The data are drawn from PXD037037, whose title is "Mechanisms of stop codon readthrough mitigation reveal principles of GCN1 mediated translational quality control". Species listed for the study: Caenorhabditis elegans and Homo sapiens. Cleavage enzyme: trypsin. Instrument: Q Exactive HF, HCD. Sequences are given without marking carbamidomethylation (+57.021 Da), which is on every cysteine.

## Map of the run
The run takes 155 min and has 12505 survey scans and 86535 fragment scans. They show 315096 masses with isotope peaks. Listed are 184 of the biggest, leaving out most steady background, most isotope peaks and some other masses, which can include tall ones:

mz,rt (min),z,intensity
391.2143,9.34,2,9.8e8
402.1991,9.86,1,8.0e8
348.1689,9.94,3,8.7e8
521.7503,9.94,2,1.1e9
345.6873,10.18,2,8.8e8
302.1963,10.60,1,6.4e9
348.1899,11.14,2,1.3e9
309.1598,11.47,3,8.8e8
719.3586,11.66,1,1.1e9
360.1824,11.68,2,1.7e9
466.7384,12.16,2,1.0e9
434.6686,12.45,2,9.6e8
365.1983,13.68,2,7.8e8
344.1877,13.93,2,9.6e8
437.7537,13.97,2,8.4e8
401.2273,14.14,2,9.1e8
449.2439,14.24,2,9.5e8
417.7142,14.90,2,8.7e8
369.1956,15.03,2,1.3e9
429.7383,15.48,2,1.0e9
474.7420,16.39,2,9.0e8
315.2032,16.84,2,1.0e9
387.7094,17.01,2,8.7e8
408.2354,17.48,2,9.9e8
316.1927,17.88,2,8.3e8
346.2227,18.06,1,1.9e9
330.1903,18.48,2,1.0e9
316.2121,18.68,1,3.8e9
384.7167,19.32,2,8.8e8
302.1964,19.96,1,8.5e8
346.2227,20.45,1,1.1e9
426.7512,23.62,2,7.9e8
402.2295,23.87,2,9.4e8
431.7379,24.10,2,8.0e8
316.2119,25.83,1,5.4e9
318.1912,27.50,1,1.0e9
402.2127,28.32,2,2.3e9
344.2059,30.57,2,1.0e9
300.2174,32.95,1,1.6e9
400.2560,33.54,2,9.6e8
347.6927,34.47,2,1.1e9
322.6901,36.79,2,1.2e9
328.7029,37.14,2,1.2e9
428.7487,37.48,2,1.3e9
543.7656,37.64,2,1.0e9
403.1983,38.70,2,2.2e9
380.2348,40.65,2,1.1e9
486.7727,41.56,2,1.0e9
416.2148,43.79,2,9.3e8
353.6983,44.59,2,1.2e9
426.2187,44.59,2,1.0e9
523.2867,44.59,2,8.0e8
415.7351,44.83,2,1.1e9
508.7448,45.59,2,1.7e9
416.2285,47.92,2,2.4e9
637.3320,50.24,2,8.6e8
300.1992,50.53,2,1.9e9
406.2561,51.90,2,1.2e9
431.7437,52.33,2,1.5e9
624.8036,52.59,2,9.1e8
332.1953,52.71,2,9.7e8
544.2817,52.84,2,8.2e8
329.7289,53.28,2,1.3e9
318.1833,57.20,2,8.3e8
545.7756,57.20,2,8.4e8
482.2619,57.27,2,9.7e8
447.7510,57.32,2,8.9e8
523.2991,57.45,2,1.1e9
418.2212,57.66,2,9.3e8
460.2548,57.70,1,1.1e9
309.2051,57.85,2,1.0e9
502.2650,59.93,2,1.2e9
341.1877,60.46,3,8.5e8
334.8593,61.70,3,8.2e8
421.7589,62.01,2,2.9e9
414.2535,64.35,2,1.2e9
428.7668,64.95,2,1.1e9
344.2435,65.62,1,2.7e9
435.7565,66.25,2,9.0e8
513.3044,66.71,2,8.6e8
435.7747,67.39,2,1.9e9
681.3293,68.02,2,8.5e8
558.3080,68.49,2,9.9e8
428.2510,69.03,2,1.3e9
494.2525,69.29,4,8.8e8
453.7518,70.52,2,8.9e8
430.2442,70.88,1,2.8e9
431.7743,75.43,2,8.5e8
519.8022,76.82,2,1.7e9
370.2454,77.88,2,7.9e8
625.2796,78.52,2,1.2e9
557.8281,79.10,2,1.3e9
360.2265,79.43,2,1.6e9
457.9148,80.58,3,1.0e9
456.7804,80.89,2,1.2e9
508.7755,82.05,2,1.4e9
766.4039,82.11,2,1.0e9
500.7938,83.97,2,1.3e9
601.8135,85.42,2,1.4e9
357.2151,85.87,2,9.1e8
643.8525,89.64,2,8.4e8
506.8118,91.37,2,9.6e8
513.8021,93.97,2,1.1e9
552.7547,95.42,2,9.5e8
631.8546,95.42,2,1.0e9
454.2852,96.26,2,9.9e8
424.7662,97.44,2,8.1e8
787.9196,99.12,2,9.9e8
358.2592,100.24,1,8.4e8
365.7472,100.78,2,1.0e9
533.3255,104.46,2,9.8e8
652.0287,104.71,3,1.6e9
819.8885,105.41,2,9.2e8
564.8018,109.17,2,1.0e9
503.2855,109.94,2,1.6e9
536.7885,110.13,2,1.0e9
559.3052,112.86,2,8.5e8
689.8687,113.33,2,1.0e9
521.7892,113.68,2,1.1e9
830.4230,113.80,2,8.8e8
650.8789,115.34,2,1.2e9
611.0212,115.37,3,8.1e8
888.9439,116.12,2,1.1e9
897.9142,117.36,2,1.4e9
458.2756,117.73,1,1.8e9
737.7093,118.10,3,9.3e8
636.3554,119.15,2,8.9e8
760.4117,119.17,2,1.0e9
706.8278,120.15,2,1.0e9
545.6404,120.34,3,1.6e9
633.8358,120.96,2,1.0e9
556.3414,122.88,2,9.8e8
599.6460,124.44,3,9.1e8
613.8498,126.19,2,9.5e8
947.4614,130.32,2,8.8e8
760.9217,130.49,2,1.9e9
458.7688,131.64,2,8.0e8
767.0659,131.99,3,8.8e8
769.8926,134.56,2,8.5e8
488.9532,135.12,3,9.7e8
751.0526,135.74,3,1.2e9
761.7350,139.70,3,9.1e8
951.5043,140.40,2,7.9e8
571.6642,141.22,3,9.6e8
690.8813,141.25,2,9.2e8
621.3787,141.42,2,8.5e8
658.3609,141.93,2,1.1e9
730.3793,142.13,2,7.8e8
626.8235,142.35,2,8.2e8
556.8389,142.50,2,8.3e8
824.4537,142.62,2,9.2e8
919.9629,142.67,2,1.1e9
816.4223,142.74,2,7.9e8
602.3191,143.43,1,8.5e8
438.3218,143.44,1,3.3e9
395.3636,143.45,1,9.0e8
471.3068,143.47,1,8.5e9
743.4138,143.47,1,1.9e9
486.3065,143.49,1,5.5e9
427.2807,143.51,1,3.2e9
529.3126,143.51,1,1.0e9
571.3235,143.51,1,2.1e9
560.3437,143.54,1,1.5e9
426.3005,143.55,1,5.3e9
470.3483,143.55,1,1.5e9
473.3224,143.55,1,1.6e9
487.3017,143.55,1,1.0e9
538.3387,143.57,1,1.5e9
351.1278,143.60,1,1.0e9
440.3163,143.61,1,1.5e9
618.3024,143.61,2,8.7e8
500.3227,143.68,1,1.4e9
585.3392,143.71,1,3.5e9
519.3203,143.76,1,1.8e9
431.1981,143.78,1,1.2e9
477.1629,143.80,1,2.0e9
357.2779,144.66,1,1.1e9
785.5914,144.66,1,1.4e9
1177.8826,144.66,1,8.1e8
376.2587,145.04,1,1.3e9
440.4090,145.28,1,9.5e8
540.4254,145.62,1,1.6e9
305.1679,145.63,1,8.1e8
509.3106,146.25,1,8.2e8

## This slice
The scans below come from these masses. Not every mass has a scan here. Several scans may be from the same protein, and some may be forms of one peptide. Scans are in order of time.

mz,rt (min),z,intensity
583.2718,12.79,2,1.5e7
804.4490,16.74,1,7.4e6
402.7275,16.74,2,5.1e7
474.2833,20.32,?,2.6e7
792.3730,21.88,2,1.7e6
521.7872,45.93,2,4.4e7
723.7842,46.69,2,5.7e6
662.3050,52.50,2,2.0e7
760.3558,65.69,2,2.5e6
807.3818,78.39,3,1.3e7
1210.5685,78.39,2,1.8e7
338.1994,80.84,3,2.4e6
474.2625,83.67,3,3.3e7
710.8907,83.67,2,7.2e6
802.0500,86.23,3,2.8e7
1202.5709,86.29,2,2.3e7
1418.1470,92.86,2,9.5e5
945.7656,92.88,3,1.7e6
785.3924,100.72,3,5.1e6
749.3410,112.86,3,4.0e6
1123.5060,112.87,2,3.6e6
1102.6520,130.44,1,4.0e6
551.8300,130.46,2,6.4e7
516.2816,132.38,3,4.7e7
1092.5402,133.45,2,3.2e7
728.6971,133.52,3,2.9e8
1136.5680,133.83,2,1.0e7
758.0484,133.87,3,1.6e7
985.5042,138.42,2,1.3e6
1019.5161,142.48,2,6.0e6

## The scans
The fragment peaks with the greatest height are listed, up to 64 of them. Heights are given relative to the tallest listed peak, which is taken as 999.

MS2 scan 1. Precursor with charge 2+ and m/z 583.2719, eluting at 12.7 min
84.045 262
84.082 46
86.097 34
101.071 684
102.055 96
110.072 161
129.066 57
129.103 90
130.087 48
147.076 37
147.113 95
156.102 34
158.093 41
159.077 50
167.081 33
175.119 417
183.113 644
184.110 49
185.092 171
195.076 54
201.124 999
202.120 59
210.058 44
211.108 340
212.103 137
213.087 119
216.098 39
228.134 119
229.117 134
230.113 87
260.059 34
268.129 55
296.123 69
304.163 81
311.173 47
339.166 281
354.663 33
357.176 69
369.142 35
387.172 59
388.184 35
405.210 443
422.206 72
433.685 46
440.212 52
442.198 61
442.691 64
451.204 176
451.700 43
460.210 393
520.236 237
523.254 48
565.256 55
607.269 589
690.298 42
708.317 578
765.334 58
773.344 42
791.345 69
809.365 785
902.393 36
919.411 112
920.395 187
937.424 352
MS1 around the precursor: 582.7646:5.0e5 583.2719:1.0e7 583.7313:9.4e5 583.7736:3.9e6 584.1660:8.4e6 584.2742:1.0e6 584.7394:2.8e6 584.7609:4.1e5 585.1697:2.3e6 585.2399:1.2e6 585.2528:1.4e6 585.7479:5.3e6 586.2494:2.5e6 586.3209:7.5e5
Assignments: [(175.12, "y1"), (304.16, "y2"), (405.21, "y3"), (520.24, "y4"), (607.27, "y5"), (708.32, "y6"), (354.66, "y6++"), (809.37, "y7"), (937.42, "y8"), (229.12, "b2"), (357.18, "b3"), (158.09, "y1-NH3"), (388.18, "y3-NH3"), (919.41, "y8-H2O"), (920.40, "y8-NH3"), (460.21, "y8-H2O++"), (211.11, "b2-H2O"), (339.17, "b3-H2O"), (440.21, "b4-H2O"), (102.06, "a1"), (201.12, "a2"), (202.12, "int QT-CO"), (212.10, "int QT-H2O"), (228.13, "int VQ"), (230.11, "int QT"), (84.05, "immonium E-H2O"), (101.07, "immonium Q")]
Top candidate: EVQTTSDTER [confident]
From: MARVEL domain-containing protein (drr-1, O02268)

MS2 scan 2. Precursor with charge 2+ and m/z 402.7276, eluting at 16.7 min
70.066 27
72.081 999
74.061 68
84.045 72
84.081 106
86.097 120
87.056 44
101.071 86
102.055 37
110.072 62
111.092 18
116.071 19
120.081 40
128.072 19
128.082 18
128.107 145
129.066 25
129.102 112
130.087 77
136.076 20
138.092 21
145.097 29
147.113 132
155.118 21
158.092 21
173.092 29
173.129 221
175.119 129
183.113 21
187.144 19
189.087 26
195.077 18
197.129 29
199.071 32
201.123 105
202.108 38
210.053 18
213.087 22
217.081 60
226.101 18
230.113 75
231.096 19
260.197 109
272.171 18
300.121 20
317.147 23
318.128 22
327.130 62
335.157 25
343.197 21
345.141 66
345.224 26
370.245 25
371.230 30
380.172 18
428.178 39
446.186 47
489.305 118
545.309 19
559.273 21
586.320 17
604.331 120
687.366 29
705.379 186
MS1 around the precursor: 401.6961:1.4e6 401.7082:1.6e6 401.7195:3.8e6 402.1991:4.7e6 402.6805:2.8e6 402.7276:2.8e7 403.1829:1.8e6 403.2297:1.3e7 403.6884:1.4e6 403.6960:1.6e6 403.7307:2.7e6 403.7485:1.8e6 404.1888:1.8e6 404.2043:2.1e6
Assignments: [(147.11, "y1"), (260.20, "y2"), (489.31, "y4"), (604.33, "y5"), (705.38, "y6"), (201.12, "b2"), (129.10, "y1-H2O"), (130.09, "y1-NH3"), (370.25, "y3-H2O"), (371.23, "y3-NH3"), (586.32, "y5-H2O"), (687.37, "y6-H2O"), (183.11, "b2-H2O"), (173.13, "a2"), (189.09, "int TD-CO"), (199.07, "int TD-H2O"), (217.08, "int TD"), (230.11, "int TQ"), (300.12, "int TDT-H2O"), (318.13, "int TDT"), (327.13, "int DTQ-H2O"), (343.20, "int TQL"), (345.14, "int DTQ"), (446.19, "int TDTQ"), (72.08, "immonium V"), (74.06, "immonium T"), (84.05, "immonium Q-NH3"), (84.08, "immonium K-NH3"), (86.10, "immonium L/I"), (101.07, "immonium Q")]
Top candidate: VTDTQLK [confident]
From: Probable endochitinase (cht-1, Q11174)

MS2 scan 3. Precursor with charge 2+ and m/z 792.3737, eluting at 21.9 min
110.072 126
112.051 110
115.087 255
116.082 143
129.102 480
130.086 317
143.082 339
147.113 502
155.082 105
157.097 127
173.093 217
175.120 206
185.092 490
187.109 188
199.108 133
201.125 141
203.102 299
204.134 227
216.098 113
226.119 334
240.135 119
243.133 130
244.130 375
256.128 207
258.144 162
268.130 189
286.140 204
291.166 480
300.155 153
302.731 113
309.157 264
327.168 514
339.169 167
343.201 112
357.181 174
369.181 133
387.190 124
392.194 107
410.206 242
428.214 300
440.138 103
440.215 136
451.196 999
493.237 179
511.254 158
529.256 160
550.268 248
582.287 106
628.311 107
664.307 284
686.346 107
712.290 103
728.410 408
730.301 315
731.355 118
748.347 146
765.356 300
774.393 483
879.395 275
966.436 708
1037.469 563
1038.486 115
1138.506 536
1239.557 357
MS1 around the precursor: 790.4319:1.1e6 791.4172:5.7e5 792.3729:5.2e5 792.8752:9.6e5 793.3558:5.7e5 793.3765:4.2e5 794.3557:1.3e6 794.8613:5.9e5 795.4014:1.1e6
Assignments: [(147.11, "y1"), (204.13, "y2"), (291.17, "y3"), (451.20, "y4"), (550.27, "y5"), (664.31, "y6"), (765.36, "y7"), (879.40, "y8"), (966.44, "y9"), (1037.47, "y10"), (1138.51, "y11"), (1239.56, "y12"), (143.08, "b2"), (244.13, "b3"), (129.10, "y1-H2O"), (130.09, "y1-NH3"), (187.11, "y2-NH3"), (748.35, "y15-NH3++"), (226.12, "b3-H2O"), (327.17, "b4-H2O"), (428.21, "b5-H2O"), (529.26, "b6-H2O"), (115.09, "a2"), (155.08, "int AT-H2O"), (173.09, "int AT"), (185.09, "int TT-H2O"), (203.10, "int TT"), (216.10, "int NT")]
Top candidate: AATTTTASNTNVCSGK [confident]
From: Probable endochitinase (cht-1, Q11174)

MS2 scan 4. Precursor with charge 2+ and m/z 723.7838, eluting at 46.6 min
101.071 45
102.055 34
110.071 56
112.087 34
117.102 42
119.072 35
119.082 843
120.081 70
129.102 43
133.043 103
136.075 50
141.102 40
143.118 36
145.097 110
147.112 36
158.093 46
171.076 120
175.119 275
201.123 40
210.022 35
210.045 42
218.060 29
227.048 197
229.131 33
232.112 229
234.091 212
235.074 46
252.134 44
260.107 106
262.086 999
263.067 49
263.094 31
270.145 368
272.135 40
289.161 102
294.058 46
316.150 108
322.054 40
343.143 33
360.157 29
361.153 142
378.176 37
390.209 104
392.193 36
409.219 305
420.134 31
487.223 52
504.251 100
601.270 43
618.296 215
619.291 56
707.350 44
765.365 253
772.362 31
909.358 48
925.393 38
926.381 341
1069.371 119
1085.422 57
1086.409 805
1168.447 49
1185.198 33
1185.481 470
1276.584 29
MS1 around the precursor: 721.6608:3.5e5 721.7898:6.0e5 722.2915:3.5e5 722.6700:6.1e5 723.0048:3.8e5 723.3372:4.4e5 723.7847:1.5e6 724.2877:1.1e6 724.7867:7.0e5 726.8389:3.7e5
Assignments: [(175.12, "y1"), (289.16, "y2"), (390.21, "y3"), (504.25, "y4"), (926.38, "y7"), (1086.41, "y8"), (1185.48, "y9"), (262.09, "b2"), (361.15, "b3"), (158.09, "y1-NH3"), (272.14, "y2-NH3"), (487.22, "y4-NH3"), (601.27, "y5-H2O"), (909.36, "y7-NH3"), (1069.37, "y8-NH3"), (1168.45, "y9-NH3"), (343.14, "b3-H2O"), (234.09, "a2"), (232.11, "int CV-CO"), (260.11, "int CV"), (420.13, "int CVC"), (112.09, "immonium R-NH3"), (120.08, "immonium F"), (133.04, "immonium C(cam)")]
Top candidate: TCVCCFN(deam)NTNR [possible]
From: Secreted protein (CELE_ZC373.2, Q23258), if the peptide is right

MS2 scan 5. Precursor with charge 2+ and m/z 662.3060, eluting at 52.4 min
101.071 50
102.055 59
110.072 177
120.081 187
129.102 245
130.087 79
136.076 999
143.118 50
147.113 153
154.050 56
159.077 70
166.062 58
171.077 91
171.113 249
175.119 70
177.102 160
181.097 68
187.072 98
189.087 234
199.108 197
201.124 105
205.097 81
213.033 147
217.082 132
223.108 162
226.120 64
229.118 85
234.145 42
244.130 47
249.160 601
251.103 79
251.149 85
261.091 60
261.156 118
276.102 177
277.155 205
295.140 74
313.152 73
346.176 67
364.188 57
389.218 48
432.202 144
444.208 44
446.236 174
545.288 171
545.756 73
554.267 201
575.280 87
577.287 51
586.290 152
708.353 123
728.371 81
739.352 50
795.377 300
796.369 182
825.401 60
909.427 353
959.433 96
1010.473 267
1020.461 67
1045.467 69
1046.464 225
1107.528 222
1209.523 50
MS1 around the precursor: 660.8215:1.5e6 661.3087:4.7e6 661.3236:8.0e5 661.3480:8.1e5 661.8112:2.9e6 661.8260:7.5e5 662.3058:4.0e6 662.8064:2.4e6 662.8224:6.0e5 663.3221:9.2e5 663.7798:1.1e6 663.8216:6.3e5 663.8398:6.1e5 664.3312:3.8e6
Assignments: [(276.10, "y2"), (432.20, "y3"), (545.29, "y4"), (708.35, "y5"), (795.38, "y6"), (909.43, "y7"), (1010.47, "y8"), (1107.53, "y9"), (554.27, "y9++"), (217.08, "b2"), (545.76, "y9-NH3++"), (189.09, "a2"), (295.14, "int PTN-H2O"), (313.15, "int PTN"), (346.18, "int SYI-H2O"), (364.19, "int SYI"), (102.06, "immonium E"), (136.08, "immonium Y")]
Top candidate: SEPTNSYIRPC [confident]
From: Probable endochitinase (cht-1, Q11174)

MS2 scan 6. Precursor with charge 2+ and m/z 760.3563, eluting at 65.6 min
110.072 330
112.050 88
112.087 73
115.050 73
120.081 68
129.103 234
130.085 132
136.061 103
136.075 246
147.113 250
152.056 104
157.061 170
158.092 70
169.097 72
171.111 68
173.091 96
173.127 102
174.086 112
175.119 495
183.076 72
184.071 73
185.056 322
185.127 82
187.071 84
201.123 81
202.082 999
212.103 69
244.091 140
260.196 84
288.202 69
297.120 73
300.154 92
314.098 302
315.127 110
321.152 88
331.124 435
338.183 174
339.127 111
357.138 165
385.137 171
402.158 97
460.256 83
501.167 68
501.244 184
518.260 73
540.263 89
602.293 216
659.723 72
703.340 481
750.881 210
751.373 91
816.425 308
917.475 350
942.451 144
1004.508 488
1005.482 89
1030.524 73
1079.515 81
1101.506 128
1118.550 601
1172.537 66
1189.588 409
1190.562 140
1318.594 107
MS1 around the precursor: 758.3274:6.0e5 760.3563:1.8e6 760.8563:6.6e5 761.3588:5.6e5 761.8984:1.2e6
Assignments: [(175.12, "y1"), (338.18, "y2"), (501.24, "y3"), (602.29, "y4"), (703.34, "y5"), (816.43, "y6"), (917.48, "y7"), (1004.51, "y8"), (1118.55, "y9"), (1189.59, "y10"), (202.08, "b2"), (331.12, "b3"), (402.16, "b4"), (158.09, "y1-NH3"), (321.15, "y2-NH3"), (184.07, "b2-H2O"), (185.06, "b2-NH3"), (314.10, "b3-NH3"), (385.14, "b4-NH3"), (174.09, "a2"), (244.09, "int NE"), (112.09, "immonium R-NH3"), (136.08, "immonium Y")]
Top candidate: SNEANSTLTTYYR [confident]
From: Uncharacterized protein (CELE_T19B4.5, P91453)

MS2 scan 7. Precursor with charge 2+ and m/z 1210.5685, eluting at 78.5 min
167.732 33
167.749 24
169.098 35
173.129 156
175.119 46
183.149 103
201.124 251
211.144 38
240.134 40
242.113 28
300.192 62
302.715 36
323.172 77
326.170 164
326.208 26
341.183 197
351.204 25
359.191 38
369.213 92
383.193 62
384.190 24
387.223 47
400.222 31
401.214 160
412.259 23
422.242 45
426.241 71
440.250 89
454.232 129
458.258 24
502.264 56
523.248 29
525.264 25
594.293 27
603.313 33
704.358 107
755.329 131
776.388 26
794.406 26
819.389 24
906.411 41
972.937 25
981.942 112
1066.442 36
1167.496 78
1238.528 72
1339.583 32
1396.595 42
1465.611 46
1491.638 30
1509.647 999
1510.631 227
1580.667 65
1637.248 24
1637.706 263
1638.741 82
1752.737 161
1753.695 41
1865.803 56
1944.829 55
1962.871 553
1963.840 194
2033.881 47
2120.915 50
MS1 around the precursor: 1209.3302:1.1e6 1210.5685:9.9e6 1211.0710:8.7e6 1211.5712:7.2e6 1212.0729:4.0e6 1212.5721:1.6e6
Assignments: [(175.12, "y1"), (401.21, "y3"), (502.26, "y4"), (603.31, "y5"), (704.36, "y6"), (819.39, "y7"), (906.41, "y8"), (1066.44, "y9"), (1167.50, "y10"), (1238.53, "y11"), (1339.58, "y12"), (1396.60, "y13"), (1509.65, "y14"), (755.33, "y14++"), (1580.67, "y15"), (1637.71, "y16"), (1752.74, "y17"), (1865.80, "y18"), (1962.87, "y19"), (981.94, "y19++"), (2033.88, "y20"), (2120.92, "y21"), (201.12, "b2"), (300.19, "b3"), (387.22, "b4"), (458.26, "b5"), (384.19, "y3-NH3"), (1491.64, "y14-H2O"), (1944.83, "y19-H2O"), (972.94, "y19-H2O++"), (369.21, "b4-H2O"), (440.25, "b5-H2O"), (173.13, "a2"), (169.10, "int AP"), (183.15, "int PI-CO"), (211.14, "int PI"), (242.11, "int GAP(ox)"), (326.17, "int PID"), (383.19, "int PIDG"), (454.23, "int PIDGA")]
Top candidate: TVVSAPIDGAP(ox)GTATCSDTTTPER [probable]
From: Secreted protein (CELE_ZC373.2, Q23258)

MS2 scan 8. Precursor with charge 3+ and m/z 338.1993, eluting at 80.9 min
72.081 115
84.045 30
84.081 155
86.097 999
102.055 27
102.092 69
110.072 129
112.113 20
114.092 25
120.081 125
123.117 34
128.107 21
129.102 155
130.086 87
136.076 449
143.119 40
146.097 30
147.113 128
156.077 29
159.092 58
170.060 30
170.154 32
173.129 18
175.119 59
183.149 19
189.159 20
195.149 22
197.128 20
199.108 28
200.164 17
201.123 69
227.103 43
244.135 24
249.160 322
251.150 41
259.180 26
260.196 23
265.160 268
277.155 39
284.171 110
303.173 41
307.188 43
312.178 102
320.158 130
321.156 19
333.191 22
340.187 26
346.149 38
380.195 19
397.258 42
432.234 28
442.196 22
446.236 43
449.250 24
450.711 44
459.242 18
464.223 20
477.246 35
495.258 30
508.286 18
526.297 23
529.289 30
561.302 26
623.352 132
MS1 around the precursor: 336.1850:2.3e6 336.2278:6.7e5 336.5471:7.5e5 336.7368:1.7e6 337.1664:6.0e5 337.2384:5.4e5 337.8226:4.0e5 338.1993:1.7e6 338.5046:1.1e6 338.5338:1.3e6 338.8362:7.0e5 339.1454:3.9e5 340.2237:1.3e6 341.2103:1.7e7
Assignments: [(147.11, "y1"), (284.17, "y2"), (397.26, "y3"), (526.30, "y4"), (623.35, "y5"), (312.18, "y5++"), (277.16, "b2"), (129.10, "y1-H2O"), (130.09, "y1-NH3"), (508.29, "y4-H2O"), (303.17, "y5-H2O++"), (249.16, "a2"), (199.11, "int PE-CO"), (227.10, "int PE"), (251.15, "int IH"), (340.19, "int IPE"), (380.20, "int EIH"), (477.25, "int PEIH"), (84.05, "immonium E-H2O"), (84.08, "immonium K-NH3"), (86.10, "immonium L/I"), (102.06, "immonium E"), (110.07, "immonium H"), (136.08, "immonium Y")]
Top candidate: LYIPEIHK [confident]
From: Integrator complex subunit 7 (ints-7, G5EDW9)

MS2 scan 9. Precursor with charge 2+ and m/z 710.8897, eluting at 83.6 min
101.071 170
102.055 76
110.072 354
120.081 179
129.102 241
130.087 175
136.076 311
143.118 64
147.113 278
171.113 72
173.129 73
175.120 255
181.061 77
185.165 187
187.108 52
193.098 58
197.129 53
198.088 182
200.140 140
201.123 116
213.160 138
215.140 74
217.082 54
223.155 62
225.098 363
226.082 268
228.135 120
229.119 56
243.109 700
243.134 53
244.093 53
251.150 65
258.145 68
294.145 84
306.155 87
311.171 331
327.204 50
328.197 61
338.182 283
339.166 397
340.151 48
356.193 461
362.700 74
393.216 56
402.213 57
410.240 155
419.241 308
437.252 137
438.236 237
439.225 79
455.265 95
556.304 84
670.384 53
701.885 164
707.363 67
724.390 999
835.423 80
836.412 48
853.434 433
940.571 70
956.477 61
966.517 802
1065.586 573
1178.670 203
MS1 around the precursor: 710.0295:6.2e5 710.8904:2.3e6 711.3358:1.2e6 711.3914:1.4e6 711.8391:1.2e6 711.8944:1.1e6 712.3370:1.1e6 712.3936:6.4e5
Assignments: [(175.12, "y1"), (419.24, "y3"), (556.30, "y4"), (724.39, "y6"), (362.70, "y6++"), (853.43, "y7"), (966.52, "y8"), (1065.59, "y9"), (1178.67, "y10"), (243.11, "b2"), (356.19, "b3"), (455.27, "b4"), (402.21, "y3-NH3"), (707.36, "y6-NH3"), (835.42, "y7-H2O"), (836.41, "y7-NH3"), (225.10, "b2-H2O"), (226.08, "b2-NH3"), (338.18, "b3-H2O"), (339.17, "b3-NH3"), (437.25, "b4-H2O"), (438.24, "b4-NH3"), (101.07, "a1"), (328.20, "a3"), (701.89, "p-H2O++"), (185.17, "int IV-CO"), (200.14, "int NI-CO"), (213.16, "int IV"), (215.14, "int IE-CO"), (228.14, "int NI"), (243.13, "int IE"), (306.16, "int PAH"), (327.20, "int NIV"), (102.06, "immonium E"), (110.07, "immonium H"), (120.08, "immonium F")]
Top candidate: QNIVIEPAHPFR [confident]
From: MARVEL domain-containing protein (drr-1, O02268)

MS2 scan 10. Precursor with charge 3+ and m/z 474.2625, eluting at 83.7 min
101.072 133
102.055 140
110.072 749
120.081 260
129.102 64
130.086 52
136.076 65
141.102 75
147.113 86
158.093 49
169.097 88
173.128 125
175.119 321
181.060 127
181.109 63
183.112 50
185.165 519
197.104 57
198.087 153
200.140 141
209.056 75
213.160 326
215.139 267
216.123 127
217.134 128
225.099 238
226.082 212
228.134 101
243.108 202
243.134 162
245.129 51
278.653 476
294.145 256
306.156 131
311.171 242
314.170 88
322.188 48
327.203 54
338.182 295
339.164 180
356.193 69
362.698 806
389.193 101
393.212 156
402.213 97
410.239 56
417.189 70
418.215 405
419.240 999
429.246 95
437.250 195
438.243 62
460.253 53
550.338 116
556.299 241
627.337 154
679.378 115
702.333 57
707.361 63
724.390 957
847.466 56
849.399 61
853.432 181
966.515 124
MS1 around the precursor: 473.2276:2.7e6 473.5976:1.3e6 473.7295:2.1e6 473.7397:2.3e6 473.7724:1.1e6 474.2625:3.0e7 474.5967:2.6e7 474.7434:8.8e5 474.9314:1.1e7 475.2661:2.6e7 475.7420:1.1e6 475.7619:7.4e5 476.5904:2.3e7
Same neutral mass as scan 9, at another charge and at about the same time. Shared peaks include scan 9's b3, y1, y3, y4, y6, y6++, y7 and y8.
Assignments: [(175.12, "y1"), (322.19, "y2"), (419.24, "y3"), (556.30, "y4"), (278.65, "y4++"), (627.34, "y5"), (314.17, "y5++"), (724.39, "y6"), (362.70, "y6++"), (853.43, "y7"), (966.52, "y8"), (243.11, "b2"), (356.19, "b3"), (158.09, "y1-NH3"), (402.21, "y3-NH3"), (707.36, "y6-NH3"), (418.22, "y7-H2O++"), (225.10, "b2-H2O"), (226.08, "b2-NH3"), (338.18, "b3-H2O"), (339.16, "b3-NH3"), (437.25, "b4-H2O"), (550.34, "b5-H2O"), (679.38, "b6-H2O"), (847.47, "b8-H2O"), (101.07, "a1"), (141.10, "int PA-CO"), (169.10, "int PA"), (185.17, "int IV-CO"), (200.14, "int NI-CO"), (213.16, "int IV"), (215.14, "int IE-CO"), (217.13, "int PF-CO"), (228.13, "int NI"), (243.13, "int IE"), (245.13, "int PF"), (306.16, "int PAH"), (327.20, "int NIV"), (102.06, "immonium E"), (110.07, "immonium H"), (120.08, "immonium F")]
Top candidate: QNIVIEPAHPFR [confident]
From: MARVEL domain-containing protein (drr-1, O02268)

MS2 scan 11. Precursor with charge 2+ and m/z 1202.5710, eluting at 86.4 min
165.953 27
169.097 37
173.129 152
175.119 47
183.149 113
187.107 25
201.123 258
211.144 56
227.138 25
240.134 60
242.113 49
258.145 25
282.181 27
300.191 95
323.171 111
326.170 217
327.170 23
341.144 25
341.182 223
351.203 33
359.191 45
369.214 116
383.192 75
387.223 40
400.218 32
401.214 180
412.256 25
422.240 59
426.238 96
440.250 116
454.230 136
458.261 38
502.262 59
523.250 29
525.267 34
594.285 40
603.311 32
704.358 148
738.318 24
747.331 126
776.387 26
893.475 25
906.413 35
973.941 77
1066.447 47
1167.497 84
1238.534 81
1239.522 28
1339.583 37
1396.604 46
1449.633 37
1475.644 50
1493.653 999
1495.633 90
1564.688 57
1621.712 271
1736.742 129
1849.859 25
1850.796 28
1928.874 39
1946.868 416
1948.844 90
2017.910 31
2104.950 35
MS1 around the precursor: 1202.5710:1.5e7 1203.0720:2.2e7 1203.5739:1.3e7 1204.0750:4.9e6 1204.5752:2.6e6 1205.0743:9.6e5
Against scan 7, this peptide measures about 16.00 Da lighter. Recurring here: that scan's y5, y6, y8, y9, y10, y11, y12 and y13. Moved by the same mass, divided by the ion's charge: that scan's y14 to 1493.65, y14++ to 747.33, y15 to 1564.69, y16 to 1621.71, y17 to 1736.74.
Assignments: [(175.12, "y1"), (401.21, "y3"), (502.26, "y4"), (603.31, "y5"), (704.36, "y6"), (906.41, "y8"), (1066.45, "y9"), (1167.50, "y10"), (1238.53, "y11"), (1339.58, "y12"), (1396.60, "y13"), (1493.65, "y14"), (747.33, "y14++"), (1564.69, "y15"), (1621.71, "y16"), (1736.74, "y17"), (1946.87, "y19"), (973.94, "y19++"), (2017.91, "y20"), (2104.95, "y21"), (201.12, "b2"), (300.19, "b3"), (387.22, "b4"), (458.26, "b5"), (1475.64, "y14-H2O"), (738.32, "y14-H2O++"), (1928.87, "y19-H2O"), (282.18, "b3-H2O"), (369.21, "b4-H2O"), (440.25, "b5-H2O"), (893.48, "b10-H2O"), (173.13, "a2"), (169.10, "int AP"), (183.15, "int PI-CO"), (187.11, "int VS"), (211.14, "int PI"), (240.13, "int VSA-H2O"), (258.15, "int VSA"), (326.17, "int PID"), (341.14, "int DGAP"), (383.19, "int PIDG"), (454.23, "int PIDGA")]
Top candidate: TVVSAPIDGAPGTATCSDTTTPER [confident]
From: Secreted protein (CELE_ZC373.2, Q23258)

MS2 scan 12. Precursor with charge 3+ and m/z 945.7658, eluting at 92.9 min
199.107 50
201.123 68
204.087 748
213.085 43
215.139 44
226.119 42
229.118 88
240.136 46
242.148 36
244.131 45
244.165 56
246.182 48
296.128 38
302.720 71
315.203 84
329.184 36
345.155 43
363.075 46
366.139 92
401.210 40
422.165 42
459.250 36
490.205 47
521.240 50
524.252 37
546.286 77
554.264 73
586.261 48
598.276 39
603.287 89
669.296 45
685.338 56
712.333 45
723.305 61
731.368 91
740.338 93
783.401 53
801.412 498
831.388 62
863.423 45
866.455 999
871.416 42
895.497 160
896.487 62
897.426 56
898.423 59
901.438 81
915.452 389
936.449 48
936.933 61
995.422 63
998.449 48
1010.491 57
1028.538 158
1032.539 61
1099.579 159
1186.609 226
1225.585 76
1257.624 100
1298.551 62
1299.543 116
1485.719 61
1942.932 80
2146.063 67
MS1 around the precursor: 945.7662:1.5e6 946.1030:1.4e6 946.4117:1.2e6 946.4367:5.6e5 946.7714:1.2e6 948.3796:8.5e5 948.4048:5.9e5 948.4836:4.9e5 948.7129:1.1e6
Assignments: [(315.20, "y3"), (459.25, "y5"), (546.29, "y6"), (801.41, "y9"), (401.21, "y9++"), (915.45, "y10"), (1028.54, "y11"), (1099.58, "y12"), (1186.61, "y13"), (1257.62, "y14"), (1485.72, "y16"), (345.16, "b3"), (201.12, "y2-NH3"), (783.40, "y9-H2O"), (554.26, "b5-H2O"), (669.30, "b6-NH3"), (740.34, "b7-NH3"), (897.43, "b9-H2O"), (1010.49, "b10-H2O"), (204.09, "oxonium HexNAc"), (366.14, "oxonium HexHexNAc"), (1942.93, "Y0"), (2146.06, "Y1"), (215.14, "int TL"), (329.18, "int TLN"), (898.42, "b9-H2O iso1")]
Top candidate: GWTLNN(HexNAc2Hex3)ASAINPGTSGSPAK [probable]
From: Probable endochitinase (cht-1, Q11174)

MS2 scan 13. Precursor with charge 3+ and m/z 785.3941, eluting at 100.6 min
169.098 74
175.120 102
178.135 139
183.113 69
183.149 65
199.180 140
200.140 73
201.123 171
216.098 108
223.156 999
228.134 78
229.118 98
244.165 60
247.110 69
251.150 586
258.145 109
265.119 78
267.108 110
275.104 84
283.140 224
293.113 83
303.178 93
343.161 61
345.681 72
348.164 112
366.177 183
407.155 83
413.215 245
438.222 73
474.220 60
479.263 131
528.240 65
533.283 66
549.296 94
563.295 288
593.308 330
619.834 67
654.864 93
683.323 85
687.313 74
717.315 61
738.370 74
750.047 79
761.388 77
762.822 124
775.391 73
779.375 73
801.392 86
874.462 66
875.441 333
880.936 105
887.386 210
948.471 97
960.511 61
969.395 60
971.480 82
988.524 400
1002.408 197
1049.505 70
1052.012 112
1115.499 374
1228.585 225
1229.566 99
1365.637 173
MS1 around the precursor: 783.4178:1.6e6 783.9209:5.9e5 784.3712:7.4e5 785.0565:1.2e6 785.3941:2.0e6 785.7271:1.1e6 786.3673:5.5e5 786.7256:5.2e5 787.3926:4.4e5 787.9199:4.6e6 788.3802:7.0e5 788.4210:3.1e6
Assignments: [(413.22, "y3"), (528.24, "y4"), (887.39, "y8"), (1002.41, "y9"), (1115.50, "y10"), (1228.59, "y11"), (1365.64, "y12"), (683.32, "y12++"), (880.94, "y16++"), (1052.01, "y19++"), (251.15, "b2"), (366.18, "b3"), (479.26, "b4"), (593.31, "b5"), (345.68, "b6++"), (761.39, "b7"), (875.44, "b8"), (438.22, "b8++"), (988.52, "b9"), (563.30, "b10++"), (619.83, "b11++"), (258.15, "y2-H2O"), (348.16, "b3-H2O"), (223.16, "a2"), (779.38, "p-NH3+++"), (169.10, "int PA"), (200.14, "int IN-CO"), (201.12, "int ID-CO"), (216.10, "int NT"), (228.13, "int IN"), (229.12, "int ID"), (267.11, "int HE"), (283.14, "int NPA"), (343.16, "int DIN"), (533.28, "int PANIH")]
Top candidate: HIDINPANIHILDGNTSDHEK at M+1 [confident]
From: Glucosamine-6-phosphate deaminase (T03F6.3, Q9XVJ2)

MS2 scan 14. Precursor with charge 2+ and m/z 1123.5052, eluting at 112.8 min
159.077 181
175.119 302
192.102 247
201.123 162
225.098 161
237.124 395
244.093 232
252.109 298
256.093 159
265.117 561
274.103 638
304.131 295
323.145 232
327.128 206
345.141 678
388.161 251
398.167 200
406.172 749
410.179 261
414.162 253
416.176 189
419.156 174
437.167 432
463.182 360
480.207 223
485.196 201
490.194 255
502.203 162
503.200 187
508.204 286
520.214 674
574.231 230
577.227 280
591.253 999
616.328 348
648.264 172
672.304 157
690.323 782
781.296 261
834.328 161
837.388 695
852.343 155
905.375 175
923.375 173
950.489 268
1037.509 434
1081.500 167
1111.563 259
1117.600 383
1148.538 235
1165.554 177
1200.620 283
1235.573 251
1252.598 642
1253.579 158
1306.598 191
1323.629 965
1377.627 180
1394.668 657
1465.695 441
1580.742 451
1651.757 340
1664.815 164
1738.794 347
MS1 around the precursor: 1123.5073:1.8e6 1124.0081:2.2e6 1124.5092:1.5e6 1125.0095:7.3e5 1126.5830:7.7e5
Assignments: [(406.17, "y3"), (520.21, "y4"), (591.25, "y5"), (690.32, "y6"), (837.39, "y7"), (950.49, "y8"), (1037.51, "y9"), (1165.55, "y10"), (1252.60, "y11"), (1323.63, "y12"), (1394.67, "y13"), (1465.70, "y14"), (1580.74, "y15"), (1651.76, "y16"), (1738.79, "y17"), (265.12, "b2"), (437.17, "b4"), (508.20, "b5"), (781.30, "b8"), (852.34, "b9"), (923.38, "b10"), (388.16, "y3-H2O"), (502.20, "y4-H2O"), (574.23, "y5-NH3"), (672.30, "y6-H2O"), (1148.54, "y10-NH3"), (1235.57, "y11-NH3"), (1306.60, "y12-NH3"), (1377.63, "y13-NH3"), (304.13, "b3-H2O"), (419.16, "b4-H2O"), (490.19, "b5-H2O"), (577.23, "b6-H2O"), (648.26, "b7-H2O"), (834.33, "b9-H2O"), (905.38, "b10-H2O"), (237.12, "a2"), (480.21, "a5"), (159.08, "int TG"), (201.12, "int SL"), (225.10, "int HS"), (244.09, "int GDA"), (252.11, "int NH"), (256.09, "int TGD-H2O"), (274.10, "int TGD"), (323.15, "int ANH"), (345.14, "int TGDA"), (410.18, "int ANHS")]
Top candidate: YTGDASADAAASQSLFVANHSY [confident]
From: Fructose-bisphosphate aldolase 1 (aldo-1, P54216)

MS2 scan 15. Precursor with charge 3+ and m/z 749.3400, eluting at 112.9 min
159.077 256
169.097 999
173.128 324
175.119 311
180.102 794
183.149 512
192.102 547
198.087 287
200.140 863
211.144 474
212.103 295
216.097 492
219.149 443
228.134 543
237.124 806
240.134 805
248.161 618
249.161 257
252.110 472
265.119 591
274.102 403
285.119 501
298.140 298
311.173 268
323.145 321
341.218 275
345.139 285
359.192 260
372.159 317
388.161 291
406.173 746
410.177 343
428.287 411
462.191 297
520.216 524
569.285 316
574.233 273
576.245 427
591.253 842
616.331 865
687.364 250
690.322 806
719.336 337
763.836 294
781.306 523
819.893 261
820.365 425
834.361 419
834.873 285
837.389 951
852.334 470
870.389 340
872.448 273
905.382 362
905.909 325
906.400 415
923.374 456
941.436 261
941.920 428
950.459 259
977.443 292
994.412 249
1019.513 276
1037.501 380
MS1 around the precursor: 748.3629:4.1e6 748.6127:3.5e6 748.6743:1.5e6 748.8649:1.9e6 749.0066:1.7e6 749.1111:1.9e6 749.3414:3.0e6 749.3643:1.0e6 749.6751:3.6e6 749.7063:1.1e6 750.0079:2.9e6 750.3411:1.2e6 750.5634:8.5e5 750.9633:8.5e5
The same neutral mass as scan 14, at another charge and at about the same time. Recurring here: that scan's b9, b10, y3, y4, y5, y6, y7 and y9.
Assignments: [(406.17, "y3"), (520.22, "y4"), (591.25, "y5"), (690.32, "y6"), (837.39, "y7"), (1037.50, "y9"), (265.12, "b2"), (781.31, "b8"), (852.33, "b9"), (923.37, "b10"), (994.41, "b11"), (388.16, "y3-H2O"), (820.37, "y7-NH3"), (237.12, "a2"), (274.10, "int TGD"), (323.15, "int ANH"), (345.14, "int TGDA"), (410.18, "int ANHS")]
Top candidate: YTGDASADAAASQSLFVANHSY [confident]
From: Fructose-bisphosphate aldolase 1 (aldo-1, P54216)

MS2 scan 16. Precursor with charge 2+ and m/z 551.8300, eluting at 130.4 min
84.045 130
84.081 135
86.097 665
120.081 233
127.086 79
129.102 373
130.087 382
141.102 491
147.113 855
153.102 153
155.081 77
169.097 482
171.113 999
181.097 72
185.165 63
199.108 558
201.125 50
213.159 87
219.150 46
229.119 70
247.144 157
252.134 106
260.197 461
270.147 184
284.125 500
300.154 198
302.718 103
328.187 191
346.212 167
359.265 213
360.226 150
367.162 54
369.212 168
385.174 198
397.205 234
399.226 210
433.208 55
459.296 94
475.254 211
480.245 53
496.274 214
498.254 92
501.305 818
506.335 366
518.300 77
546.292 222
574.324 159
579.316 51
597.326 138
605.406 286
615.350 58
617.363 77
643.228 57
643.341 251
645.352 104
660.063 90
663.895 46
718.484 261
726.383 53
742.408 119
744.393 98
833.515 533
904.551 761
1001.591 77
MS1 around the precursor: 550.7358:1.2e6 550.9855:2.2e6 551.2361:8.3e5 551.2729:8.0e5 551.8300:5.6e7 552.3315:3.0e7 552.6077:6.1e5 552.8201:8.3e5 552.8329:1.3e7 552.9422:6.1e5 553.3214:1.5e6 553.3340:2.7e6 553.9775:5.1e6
Assignments: [(147.11, "y1"), (260.20, "y2"), (359.27, "y3"), (506.34, "y4"), (605.41, "y5"), (718.48, "y6"), (833.52, "y7"), (904.55, "y8"), (1001.59, "y9"), (501.31, "y9++"), (199.11, "b2"), (270.15, "b3"), (385.17, "b4"), (498.25, "b5"), (597.33, "b6"), (744.39, "b7"), (129.10, "y1-H2O"), (130.09, "y1-NH3"), (181.10, "b2-H2O"), (252.13, "b3-H2O"), (367.16, "b4-H2O"), (480.25, "b5-H2O"), (579.32, "b6-H2O"), (726.38, "b7-H2O"), (171.11, "a2"), (141.10, "int PA-CO"), (169.10, "int PA"), (185.17, "int IV-CO"), (201.13, "int DI-CO"), (213.16, "int IV"), (219.15, "int VF-CO"), (229.12, "int DI"), (247.14, "int VF"), (284.13, "int PAD"), (300.15, "int ADI"), (328.19, "int DIV"), (346.21, "int VFV"), (360.23, "int IVF"), (397.21, "int PADI"), (399.23, "int ADIV"), (459.30, "int IVFV"), (475.25, "int DIVF"), (496.27, "int PADIV"), (643.34, "int PADIVF"), (84.08, "immonium K-NH3"), (86.10, "immonium L/I"), (120.08, "immonium F")]
Top candidate: TPADIVFVIK [confident]
From: DnaJ homolog subfamily B member 13 (dnj-13, Q20774)

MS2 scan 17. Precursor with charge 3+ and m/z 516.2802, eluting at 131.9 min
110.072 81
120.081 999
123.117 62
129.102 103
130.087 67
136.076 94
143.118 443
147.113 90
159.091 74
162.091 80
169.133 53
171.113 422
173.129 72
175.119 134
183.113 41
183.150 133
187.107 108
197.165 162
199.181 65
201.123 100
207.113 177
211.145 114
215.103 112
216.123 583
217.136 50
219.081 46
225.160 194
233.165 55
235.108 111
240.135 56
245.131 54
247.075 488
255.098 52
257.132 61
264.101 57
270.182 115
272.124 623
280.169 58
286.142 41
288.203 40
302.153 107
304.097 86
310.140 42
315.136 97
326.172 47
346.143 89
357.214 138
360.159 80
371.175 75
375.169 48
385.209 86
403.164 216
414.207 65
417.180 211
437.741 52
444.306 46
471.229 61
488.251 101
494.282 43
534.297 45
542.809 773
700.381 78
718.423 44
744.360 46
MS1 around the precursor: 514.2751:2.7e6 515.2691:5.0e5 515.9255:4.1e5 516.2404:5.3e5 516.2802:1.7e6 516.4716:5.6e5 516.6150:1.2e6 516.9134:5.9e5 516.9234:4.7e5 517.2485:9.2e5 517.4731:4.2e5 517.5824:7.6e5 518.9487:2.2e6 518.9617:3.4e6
Assignments: [(175.12, "y1"), (288.20, "y2"), (444.31, "y3"), (280.17, "y4++"), (437.74, "y7++"), (494.28, "y8++"), (542.81, "y9++"), (700.38, "y12++"), (235.11, "b2"), (744.36, "y6-NH3"), (534.30, "y9-NH3++"), (207.11, "a2"), (326.17, "int LDP"), (120.08, "immonium F")]
Top candidate: FSLDPLISDDRLR [confident]
From: TM2 domain-containing protein ZK858.5 (ZK858.5, Q94421)

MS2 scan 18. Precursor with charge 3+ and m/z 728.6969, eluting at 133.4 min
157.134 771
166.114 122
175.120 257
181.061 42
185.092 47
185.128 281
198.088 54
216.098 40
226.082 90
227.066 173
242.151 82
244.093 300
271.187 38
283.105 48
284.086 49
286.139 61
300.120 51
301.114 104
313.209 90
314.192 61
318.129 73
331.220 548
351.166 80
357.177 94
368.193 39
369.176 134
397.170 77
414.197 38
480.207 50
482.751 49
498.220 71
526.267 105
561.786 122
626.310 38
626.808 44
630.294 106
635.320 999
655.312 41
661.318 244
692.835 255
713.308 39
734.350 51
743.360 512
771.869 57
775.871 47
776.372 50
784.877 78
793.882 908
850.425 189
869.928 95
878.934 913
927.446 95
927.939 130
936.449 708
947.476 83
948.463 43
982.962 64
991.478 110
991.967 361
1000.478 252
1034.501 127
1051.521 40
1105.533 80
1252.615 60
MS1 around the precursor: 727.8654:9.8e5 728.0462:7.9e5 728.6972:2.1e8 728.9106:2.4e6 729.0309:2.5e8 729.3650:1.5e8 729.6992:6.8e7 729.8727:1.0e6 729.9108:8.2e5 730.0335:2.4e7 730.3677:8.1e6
Assignments: [(175.12, "y1"), (331.22, "y2"), (166.11, "y2++"), (482.75, "y8++"), (1051.52, "y9"), (526.27, "y9++"), (561.79, "y10++"), (635.32, "y11++"), (692.84, "y12++"), (743.36, "y13++"), (793.88, "y14++"), (850.43, "y15++"), (878.93, "y16++"), (936.45, "y17++"), (1000.48, "y18++"), (185.13, "b2"), (313.21, "y2-H2O"), (314.19, "y2-NH3"), (630.29, "y5-NH3"), (947.48, "y8-NH3"), (1034.50, "y9-NH3"), (1105.53, "y10-NH3"), (1252.62, "y11-NH3"), (626.31, "y11-H2O++"), (626.81, "y11-NH3++"), (734.35, "y13-H2O++"), (784.88, "y14-H2O++"), (869.93, "y16-H2O++"), (927.45, "y17-H2O++"), (927.94, "y17-NH3++"), (991.48, "y18-H2O++"), (991.97, "y18-NH3++"), (157.13, "a2"), (198.09, "int ASG-H2O"), (216.10, "int ASG"), (242.15, "int LQ"), (244.09, "int QD"), (286.14, "int DGL"), (300.12, "int TTD-H2O"), (301.11, "int QDG"), (318.13, "int TTD"), (357.18, "int LQD"), (414.20, "int LQDG")]
Top candidate: ALQDGLTTDFASGFISNDRR [confident]
From: Secreted protein (CELE_ZC373.2, Q23258)

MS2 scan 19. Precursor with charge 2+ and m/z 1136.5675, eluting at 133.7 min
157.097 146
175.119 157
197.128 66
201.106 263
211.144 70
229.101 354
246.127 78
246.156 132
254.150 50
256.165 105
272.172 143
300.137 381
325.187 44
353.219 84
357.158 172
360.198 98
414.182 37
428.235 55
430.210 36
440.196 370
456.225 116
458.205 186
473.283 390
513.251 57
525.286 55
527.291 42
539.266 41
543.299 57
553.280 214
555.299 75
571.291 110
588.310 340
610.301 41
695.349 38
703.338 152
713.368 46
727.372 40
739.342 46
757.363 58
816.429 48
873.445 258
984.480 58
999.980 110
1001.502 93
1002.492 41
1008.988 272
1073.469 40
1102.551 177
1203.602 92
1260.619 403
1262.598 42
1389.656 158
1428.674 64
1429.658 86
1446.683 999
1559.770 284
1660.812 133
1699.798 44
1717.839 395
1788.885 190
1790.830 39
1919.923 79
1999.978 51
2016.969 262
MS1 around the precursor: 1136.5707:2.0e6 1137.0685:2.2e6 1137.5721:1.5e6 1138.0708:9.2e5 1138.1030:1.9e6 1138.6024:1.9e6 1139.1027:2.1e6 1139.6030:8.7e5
Assignments: [(175.12, "y1"), (246.16, "y2"), (360.20, "y3"), (473.28, "y4"), (588.31, "y5"), (703.34, "y6"), (816.43, "y7"), (873.45, "y8"), (1001.50, "y9"), (1102.55, "y10"), (1203.60, "y11"), (1260.62, "y12"), (1389.66, "y13"), (1446.68, "y14"), (1559.77, "y15"), (1660.81, "y16"), (1717.84, "y17"), (1788.89, "y18"), (1919.92, "y19"), (2016.97, "y20"), (1008.99, "y20++"), (157.10, "b2"), (256.17, "b3"), (353.22, "b4"), (555.30, "b6"), (713.37, "b8"), (984.48, "y9-NH3"), (1428.67, "y14-H2O"), (1429.66, "y14-NH3"), (999.98, "y20-H2O++"), (695.35, "b8-H2O"), (197.13, "int VP"), (201.11, "int PM-CO"), (229.10, "int PM"), (300.14, "int PMA"), (357.16, "int PMAG"), (458.21, "int PMAGT"), (571.29, "int PMAGTI")]
Top candidate: GVVPMAGTIGEGTTQGLDDLNAR [confident]
From: Fructose-bisphosphate aldolase 1 (aldo-1, P54216)

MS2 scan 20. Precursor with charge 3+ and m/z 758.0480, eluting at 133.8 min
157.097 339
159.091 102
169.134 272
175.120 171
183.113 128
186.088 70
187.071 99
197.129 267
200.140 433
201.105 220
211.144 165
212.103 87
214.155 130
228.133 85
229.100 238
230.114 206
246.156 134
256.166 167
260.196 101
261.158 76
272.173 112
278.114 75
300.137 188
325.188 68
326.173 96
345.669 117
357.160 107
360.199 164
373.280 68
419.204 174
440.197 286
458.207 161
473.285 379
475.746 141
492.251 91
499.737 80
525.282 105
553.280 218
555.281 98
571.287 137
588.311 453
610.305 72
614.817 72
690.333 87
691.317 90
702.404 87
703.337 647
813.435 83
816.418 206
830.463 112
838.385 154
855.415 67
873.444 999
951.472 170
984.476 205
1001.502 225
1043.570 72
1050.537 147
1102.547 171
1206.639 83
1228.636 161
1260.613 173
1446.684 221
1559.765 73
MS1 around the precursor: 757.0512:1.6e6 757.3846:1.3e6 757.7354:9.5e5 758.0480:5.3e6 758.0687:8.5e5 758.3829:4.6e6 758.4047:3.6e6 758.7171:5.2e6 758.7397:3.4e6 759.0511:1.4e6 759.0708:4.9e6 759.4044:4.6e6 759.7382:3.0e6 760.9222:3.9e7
The same neutral mass as scan 19, at another charge and at about the same time. Recurring here: scan 19's y6, y7, y8, y9, y10, y12, y14 and y15.
Assignments: [(175.12, "y1"), (246.16, "y2"), (360.20, "y3"), (473.29, "y4"), (588.31, "y5"), (703.34, "y6"), (816.42, "y7"), (873.44, "y8"), (1001.50, "y9"), (1102.55, "y10"), (1260.61, "y12"), (1446.68, "y14"), (1559.77, "y15"), (157.10, "b2"), (256.17, "b3"), (571.29, "y5-NH3"), (984.48, "y9-NH3"), (492.25, "y9-H2O++"), (169.13, "int VP-CO"), (186.09, "int QG"), (187.07, "int GE"), (197.13, "int VP"), (200.14, "int LN-CO"), (201.11, "int PM-CO"), (212.10, "int TQ-H2O"), (228.13, "int LN"), (229.10, "int PM"), (230.11, "int TQ"), (300.14, "int PMA"), (357.16, "int PMAG"), (458.21, "int PMAGT")]
Top candidate: GVVPMAGTIGEGTTQGLDDLNAR [confident]
From: Fructose-bisphosphate aldolase 1 (aldo-1, P54216)
Another precursor seems to contribute: QLTNNHFLVYNVQEAELIK, 3+, precursor 758.40. Ions: y2 260.20, y3 373.28, y6 702.40, y7 830.46, b7 855.42, y9 1043.57, y10 1206.64

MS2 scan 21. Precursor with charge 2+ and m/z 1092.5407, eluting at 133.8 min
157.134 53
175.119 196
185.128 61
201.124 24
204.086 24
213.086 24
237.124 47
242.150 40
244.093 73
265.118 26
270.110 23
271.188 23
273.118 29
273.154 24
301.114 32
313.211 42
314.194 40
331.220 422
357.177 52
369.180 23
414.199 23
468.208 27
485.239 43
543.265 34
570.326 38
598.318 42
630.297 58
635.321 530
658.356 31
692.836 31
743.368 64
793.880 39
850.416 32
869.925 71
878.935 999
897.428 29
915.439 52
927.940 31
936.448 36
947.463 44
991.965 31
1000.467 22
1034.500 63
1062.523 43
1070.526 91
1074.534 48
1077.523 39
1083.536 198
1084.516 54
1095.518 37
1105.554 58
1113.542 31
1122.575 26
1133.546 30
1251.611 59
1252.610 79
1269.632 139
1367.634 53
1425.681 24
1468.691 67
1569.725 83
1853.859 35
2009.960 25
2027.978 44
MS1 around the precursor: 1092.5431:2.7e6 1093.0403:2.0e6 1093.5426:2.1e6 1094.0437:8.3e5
The same neutral mass as scan 18, in a different charge state and at about the same time. Shared peaks include that scan's y11++, y12++, y13++, y14++, y15++, y16++, y17++ and y18++.
Assignments: [(175.12, "y1"), (331.22, "y2"), (1122.58, "y10"), (1269.63, "y11"), (635.32, "y11++"), (692.84, "y12++"), (743.37, "y13++"), (793.88, "y14++"), (850.42, "y15++"), (878.94, "y16++"), (936.45, "y17++"), (1000.47, "y18++"), (185.13, "b2"), (485.24, "b5"), (598.32, "b6"), (915.44, "b9"), (1062.52, "b10"), (1133.55, "b11"), (1853.86, "b18"), (2009.96, "b19"), (313.21, "y2-H2O"), (314.19, "y2-NH3"), (543.27, "y4-NH3"), (630.30, "y5-NH3"), (947.46, "y8-NH3"), (1034.50, "y9-NH3"), (1105.55, "y10-NH3"), (1251.61, "y11-H2O"), (1252.61, "y11-NH3"), (1367.63, "y12-NH3"), (1468.69, "y13-NH3"), (1569.73, "y14-NH3"), (869.93, "y16-H2O++"), (927.94, "y17-NH3++"), (991.97, "y18-NH3++"), (468.21, "b5-NH3"), (897.43, "b9-H2O"), (157.13, "a2"), (570.33, "a6"), (1083.54, "p-H2O++"), (201.12, "int IS"), (242.15, "int LQ"), (244.09, "int QD"), (301.11, "int QDG"), (357.18, "int LQD"), (414.20, "int LQDG")]
Top candidate: ALQDGLTTDFASGFISNDRR [confident]
From: Secreted protein (CELE_ZC373.2, Q23258)

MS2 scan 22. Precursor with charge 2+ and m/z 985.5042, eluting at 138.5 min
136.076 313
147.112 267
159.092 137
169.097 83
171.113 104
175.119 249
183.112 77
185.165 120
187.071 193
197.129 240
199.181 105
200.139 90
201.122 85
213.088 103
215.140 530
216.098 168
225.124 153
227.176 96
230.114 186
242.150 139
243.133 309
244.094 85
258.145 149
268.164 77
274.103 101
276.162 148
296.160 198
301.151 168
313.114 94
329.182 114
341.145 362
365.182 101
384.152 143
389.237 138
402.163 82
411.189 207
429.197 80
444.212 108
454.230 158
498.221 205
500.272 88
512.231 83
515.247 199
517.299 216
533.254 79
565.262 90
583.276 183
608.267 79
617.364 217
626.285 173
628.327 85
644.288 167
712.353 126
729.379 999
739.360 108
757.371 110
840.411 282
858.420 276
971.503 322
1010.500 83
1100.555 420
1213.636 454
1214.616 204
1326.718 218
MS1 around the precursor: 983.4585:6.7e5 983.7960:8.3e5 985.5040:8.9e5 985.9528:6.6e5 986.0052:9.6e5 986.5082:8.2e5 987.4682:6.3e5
Assignments: [(147.11, "y1"), (389.24, "y3"), (517.30, "y4"), (729.38, "y6"), (858.42, "y7"), (971.50, "y8"), (1100.56, "y9"), (1213.64, "y10"), (1326.72, "y11"), (243.13, "b2"), (429.20, "b4"), (644.29, "b6"), (757.37, "b7"), (258.15, "y2-H2O"), (500.27, "y4-NH3"), (712.35, "y6-NH3"), (840.41, "y7-H2O"), (225.12, "b2-H2O"), (296.16, "b3-H2O"), (411.19, "b4-H2O"), (498.22, "b5-H2O"), (626.29, "b6-H2O"), (739.36, "b7-H2O"), (215.14, "a2"), (187.07, "int AD"), (199.18, "int LL-CO"), (213.09, "int PD"), (216.10, "int SQ"), (227.18, "int LL"), (242.15, "int QL"), (244.09, "int DQ"), (274.10, "int ADS"), (329.18, "int SQL"), (341.15, "int PDQ"), (402.16, "int ADSQ"), (454.23, "int PDQL"), (583.28, "int PDQLE")]
Top candidate: EIADSQLLEIEPDQLEK [confident]
From: Integrator complex subunit 7 (ints-7, G5EDW9)

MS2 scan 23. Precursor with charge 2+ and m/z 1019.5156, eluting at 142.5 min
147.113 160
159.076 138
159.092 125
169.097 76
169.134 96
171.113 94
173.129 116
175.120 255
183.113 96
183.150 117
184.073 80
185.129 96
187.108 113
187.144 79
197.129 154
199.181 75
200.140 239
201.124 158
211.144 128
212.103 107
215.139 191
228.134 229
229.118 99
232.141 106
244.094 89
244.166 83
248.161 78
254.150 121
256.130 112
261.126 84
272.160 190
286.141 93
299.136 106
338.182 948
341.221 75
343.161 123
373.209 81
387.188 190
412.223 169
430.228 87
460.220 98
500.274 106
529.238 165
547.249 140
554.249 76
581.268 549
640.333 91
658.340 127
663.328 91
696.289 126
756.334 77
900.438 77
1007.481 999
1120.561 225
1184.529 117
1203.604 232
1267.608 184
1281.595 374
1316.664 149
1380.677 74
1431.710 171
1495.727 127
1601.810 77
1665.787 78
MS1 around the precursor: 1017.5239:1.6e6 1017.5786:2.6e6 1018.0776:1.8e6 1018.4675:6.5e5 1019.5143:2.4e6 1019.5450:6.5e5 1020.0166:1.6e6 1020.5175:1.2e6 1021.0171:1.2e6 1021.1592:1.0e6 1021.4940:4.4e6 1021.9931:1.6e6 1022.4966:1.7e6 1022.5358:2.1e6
Assignments: [(175.12, "y1"), (338.18, "y2"), (581.27, "y5"), (696.29, "y6"), (1007.48, "y9"), (1120.56, "y10"), (1267.61, "y11"), (1380.68, "y12"), (1495.73, "y13"), (159.08, "b2"), (272.16, "b3"), (373.21, "b4"), (430.23, "b5"), (658.34, "b7"), (1203.60, "y11-CH4SO"), (1431.71, "y13-CH4SO"), (1601.81, "y15-CH4SO"), (254.15, "b3-H2O"), (412.22, "b5-H2O"), (640.33, "b7-H2O"), (900.44, "b9-H2O"), (244.17, "a3"), (171.11, "int GL"), (183.15, "int IP-CO"), (185.13, "int AL"), (187.14, "int LT-CO"), (197.13, "int LT-H2O"), (201.12, "int LD-CO"), (211.14, "int IP"), (215.14, "int LT"), (229.12, "int LD"), (244.09, "int DGA"), (261.13, "int IM(ox)"), (286.14, "int GLD"), (387.19, "int TGLD")]
Top candidate: SALTGLDIM(ox)IPTLDGADYR [confident]
From: DnaJ homolog subfamily B member 13 (dnj-13, Q20774)

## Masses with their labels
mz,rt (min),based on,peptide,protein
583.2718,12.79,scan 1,EVQTTSDTER,drr-1
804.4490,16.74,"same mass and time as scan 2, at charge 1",VTDTQLK,cht-1
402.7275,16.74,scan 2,VTDTQLK,cht-1
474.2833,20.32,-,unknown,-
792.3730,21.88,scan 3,AATTTTASNTNVCSGK,cht-1
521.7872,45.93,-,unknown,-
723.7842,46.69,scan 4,TCVCCFN(deam)NTNR (only a guess),"Secreted protein (Q23258), if the peptide is right"
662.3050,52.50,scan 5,SEPTNSYIRPC,cht-1
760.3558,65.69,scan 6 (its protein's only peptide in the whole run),SNEANSTLTTYYR,Uncharacterized protein (P91453) (rests on one peptide)
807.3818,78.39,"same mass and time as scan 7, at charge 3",TVVSAPIDGAP(ox)GTATCSDTTTPER,Secreted protein (Q23258)
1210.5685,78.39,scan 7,TVVSAPIDGAP(ox)GTATCSDTTTPER,Secreted protein (Q23258)
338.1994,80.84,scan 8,LYIPEIHK,ints-7
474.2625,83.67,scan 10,QNIVIEPAHPFR,drr-1
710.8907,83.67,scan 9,QNIVIEPAHPFR,drr-1
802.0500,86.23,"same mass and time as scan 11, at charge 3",TVVSAPIDGAPGTATCSDTTTPER,Secreted protein (Q23258)
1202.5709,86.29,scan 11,TVVSAPIDGAPGTATCSDTTTPER,Secreted protein (Q23258)
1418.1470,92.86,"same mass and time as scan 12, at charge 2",GWTLNN(HexNAc2Hex3)ASAINPGTSGSPAK,cht-1
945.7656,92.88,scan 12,GWTLNN(HexNAc2Hex3)ASAINPGTSGSPAK,cht-1
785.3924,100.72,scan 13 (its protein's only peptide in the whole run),HIDINPANIHILDGNTSDHEK at M+1,T03F6.3 (rests on one peptide)
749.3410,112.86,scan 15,YTGDASADAAASQSLFVANHSY,aldo-1
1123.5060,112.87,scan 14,YTGDASADAAASQSLFVANHSY,aldo-1
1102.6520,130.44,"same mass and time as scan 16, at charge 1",TPADIVFVIK,dnj-13
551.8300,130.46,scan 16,TPADIVFVIK,dnj-13
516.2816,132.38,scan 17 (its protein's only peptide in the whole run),FSLDPLISDDRLR,ZK858.5 (rests on one peptide)
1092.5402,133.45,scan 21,ALQDGLTTDFASGFISNDRR,Secreted protein (Q23258)
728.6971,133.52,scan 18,ALQDGLTTDFASGFISNDRR,Secreted protein (Q23258)
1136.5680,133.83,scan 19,GVVPMAGTIGEGTTQGLDDLNAR,aldo-1
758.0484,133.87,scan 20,GVVPMAGTIGEGTTQGLDDLNAR,aldo-1
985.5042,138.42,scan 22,EIADSQLLEIEPDQLEK,ints-7
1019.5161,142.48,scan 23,SALTGLDIM(ox)IPTLDGADYR,dnj-13

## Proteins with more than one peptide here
- Scans 1, 9 and 10: 2 peptides of MARVEL domain-containing protein (drr-1, O02268). These scans cover residues 146-167 of its 174 residues.
- Scans 2, 3, 5 and 12: 4 peptides of Probable endochitinase (cht-1, Q11174). These scans cover residues 47-57, 124-130, 305-324 and 469-484 of its 617 residues.
- Scans 7, 11, 18 and 21: 2 peptides of Secreted protein (CELE_ZC373.2, Q23258). These scans cover residues 29-52 and 61-80 of its 104 residues. Scan 4 may belong here too.
- Scans 8 and 22: 2 peptides of Integrator complex subunit 7 (ints-7, G5EDW9). These scans cover residues 443-450 and 539-555 of its 910 residues.
- Scans 14, 15, 19 and 20: 2 peptides of Fructose-bisphosphate aldolase 1 (aldo-1, P54216). These scans cover residues 112-134 and 345-366 of its 366 residues.
- Scans 16 and 23: 2 peptides of DnaJ homolog subfamily B member 13 (dnj-13, Q20774). These scans cover residues 224-233 and 257-275 of its 331 residues.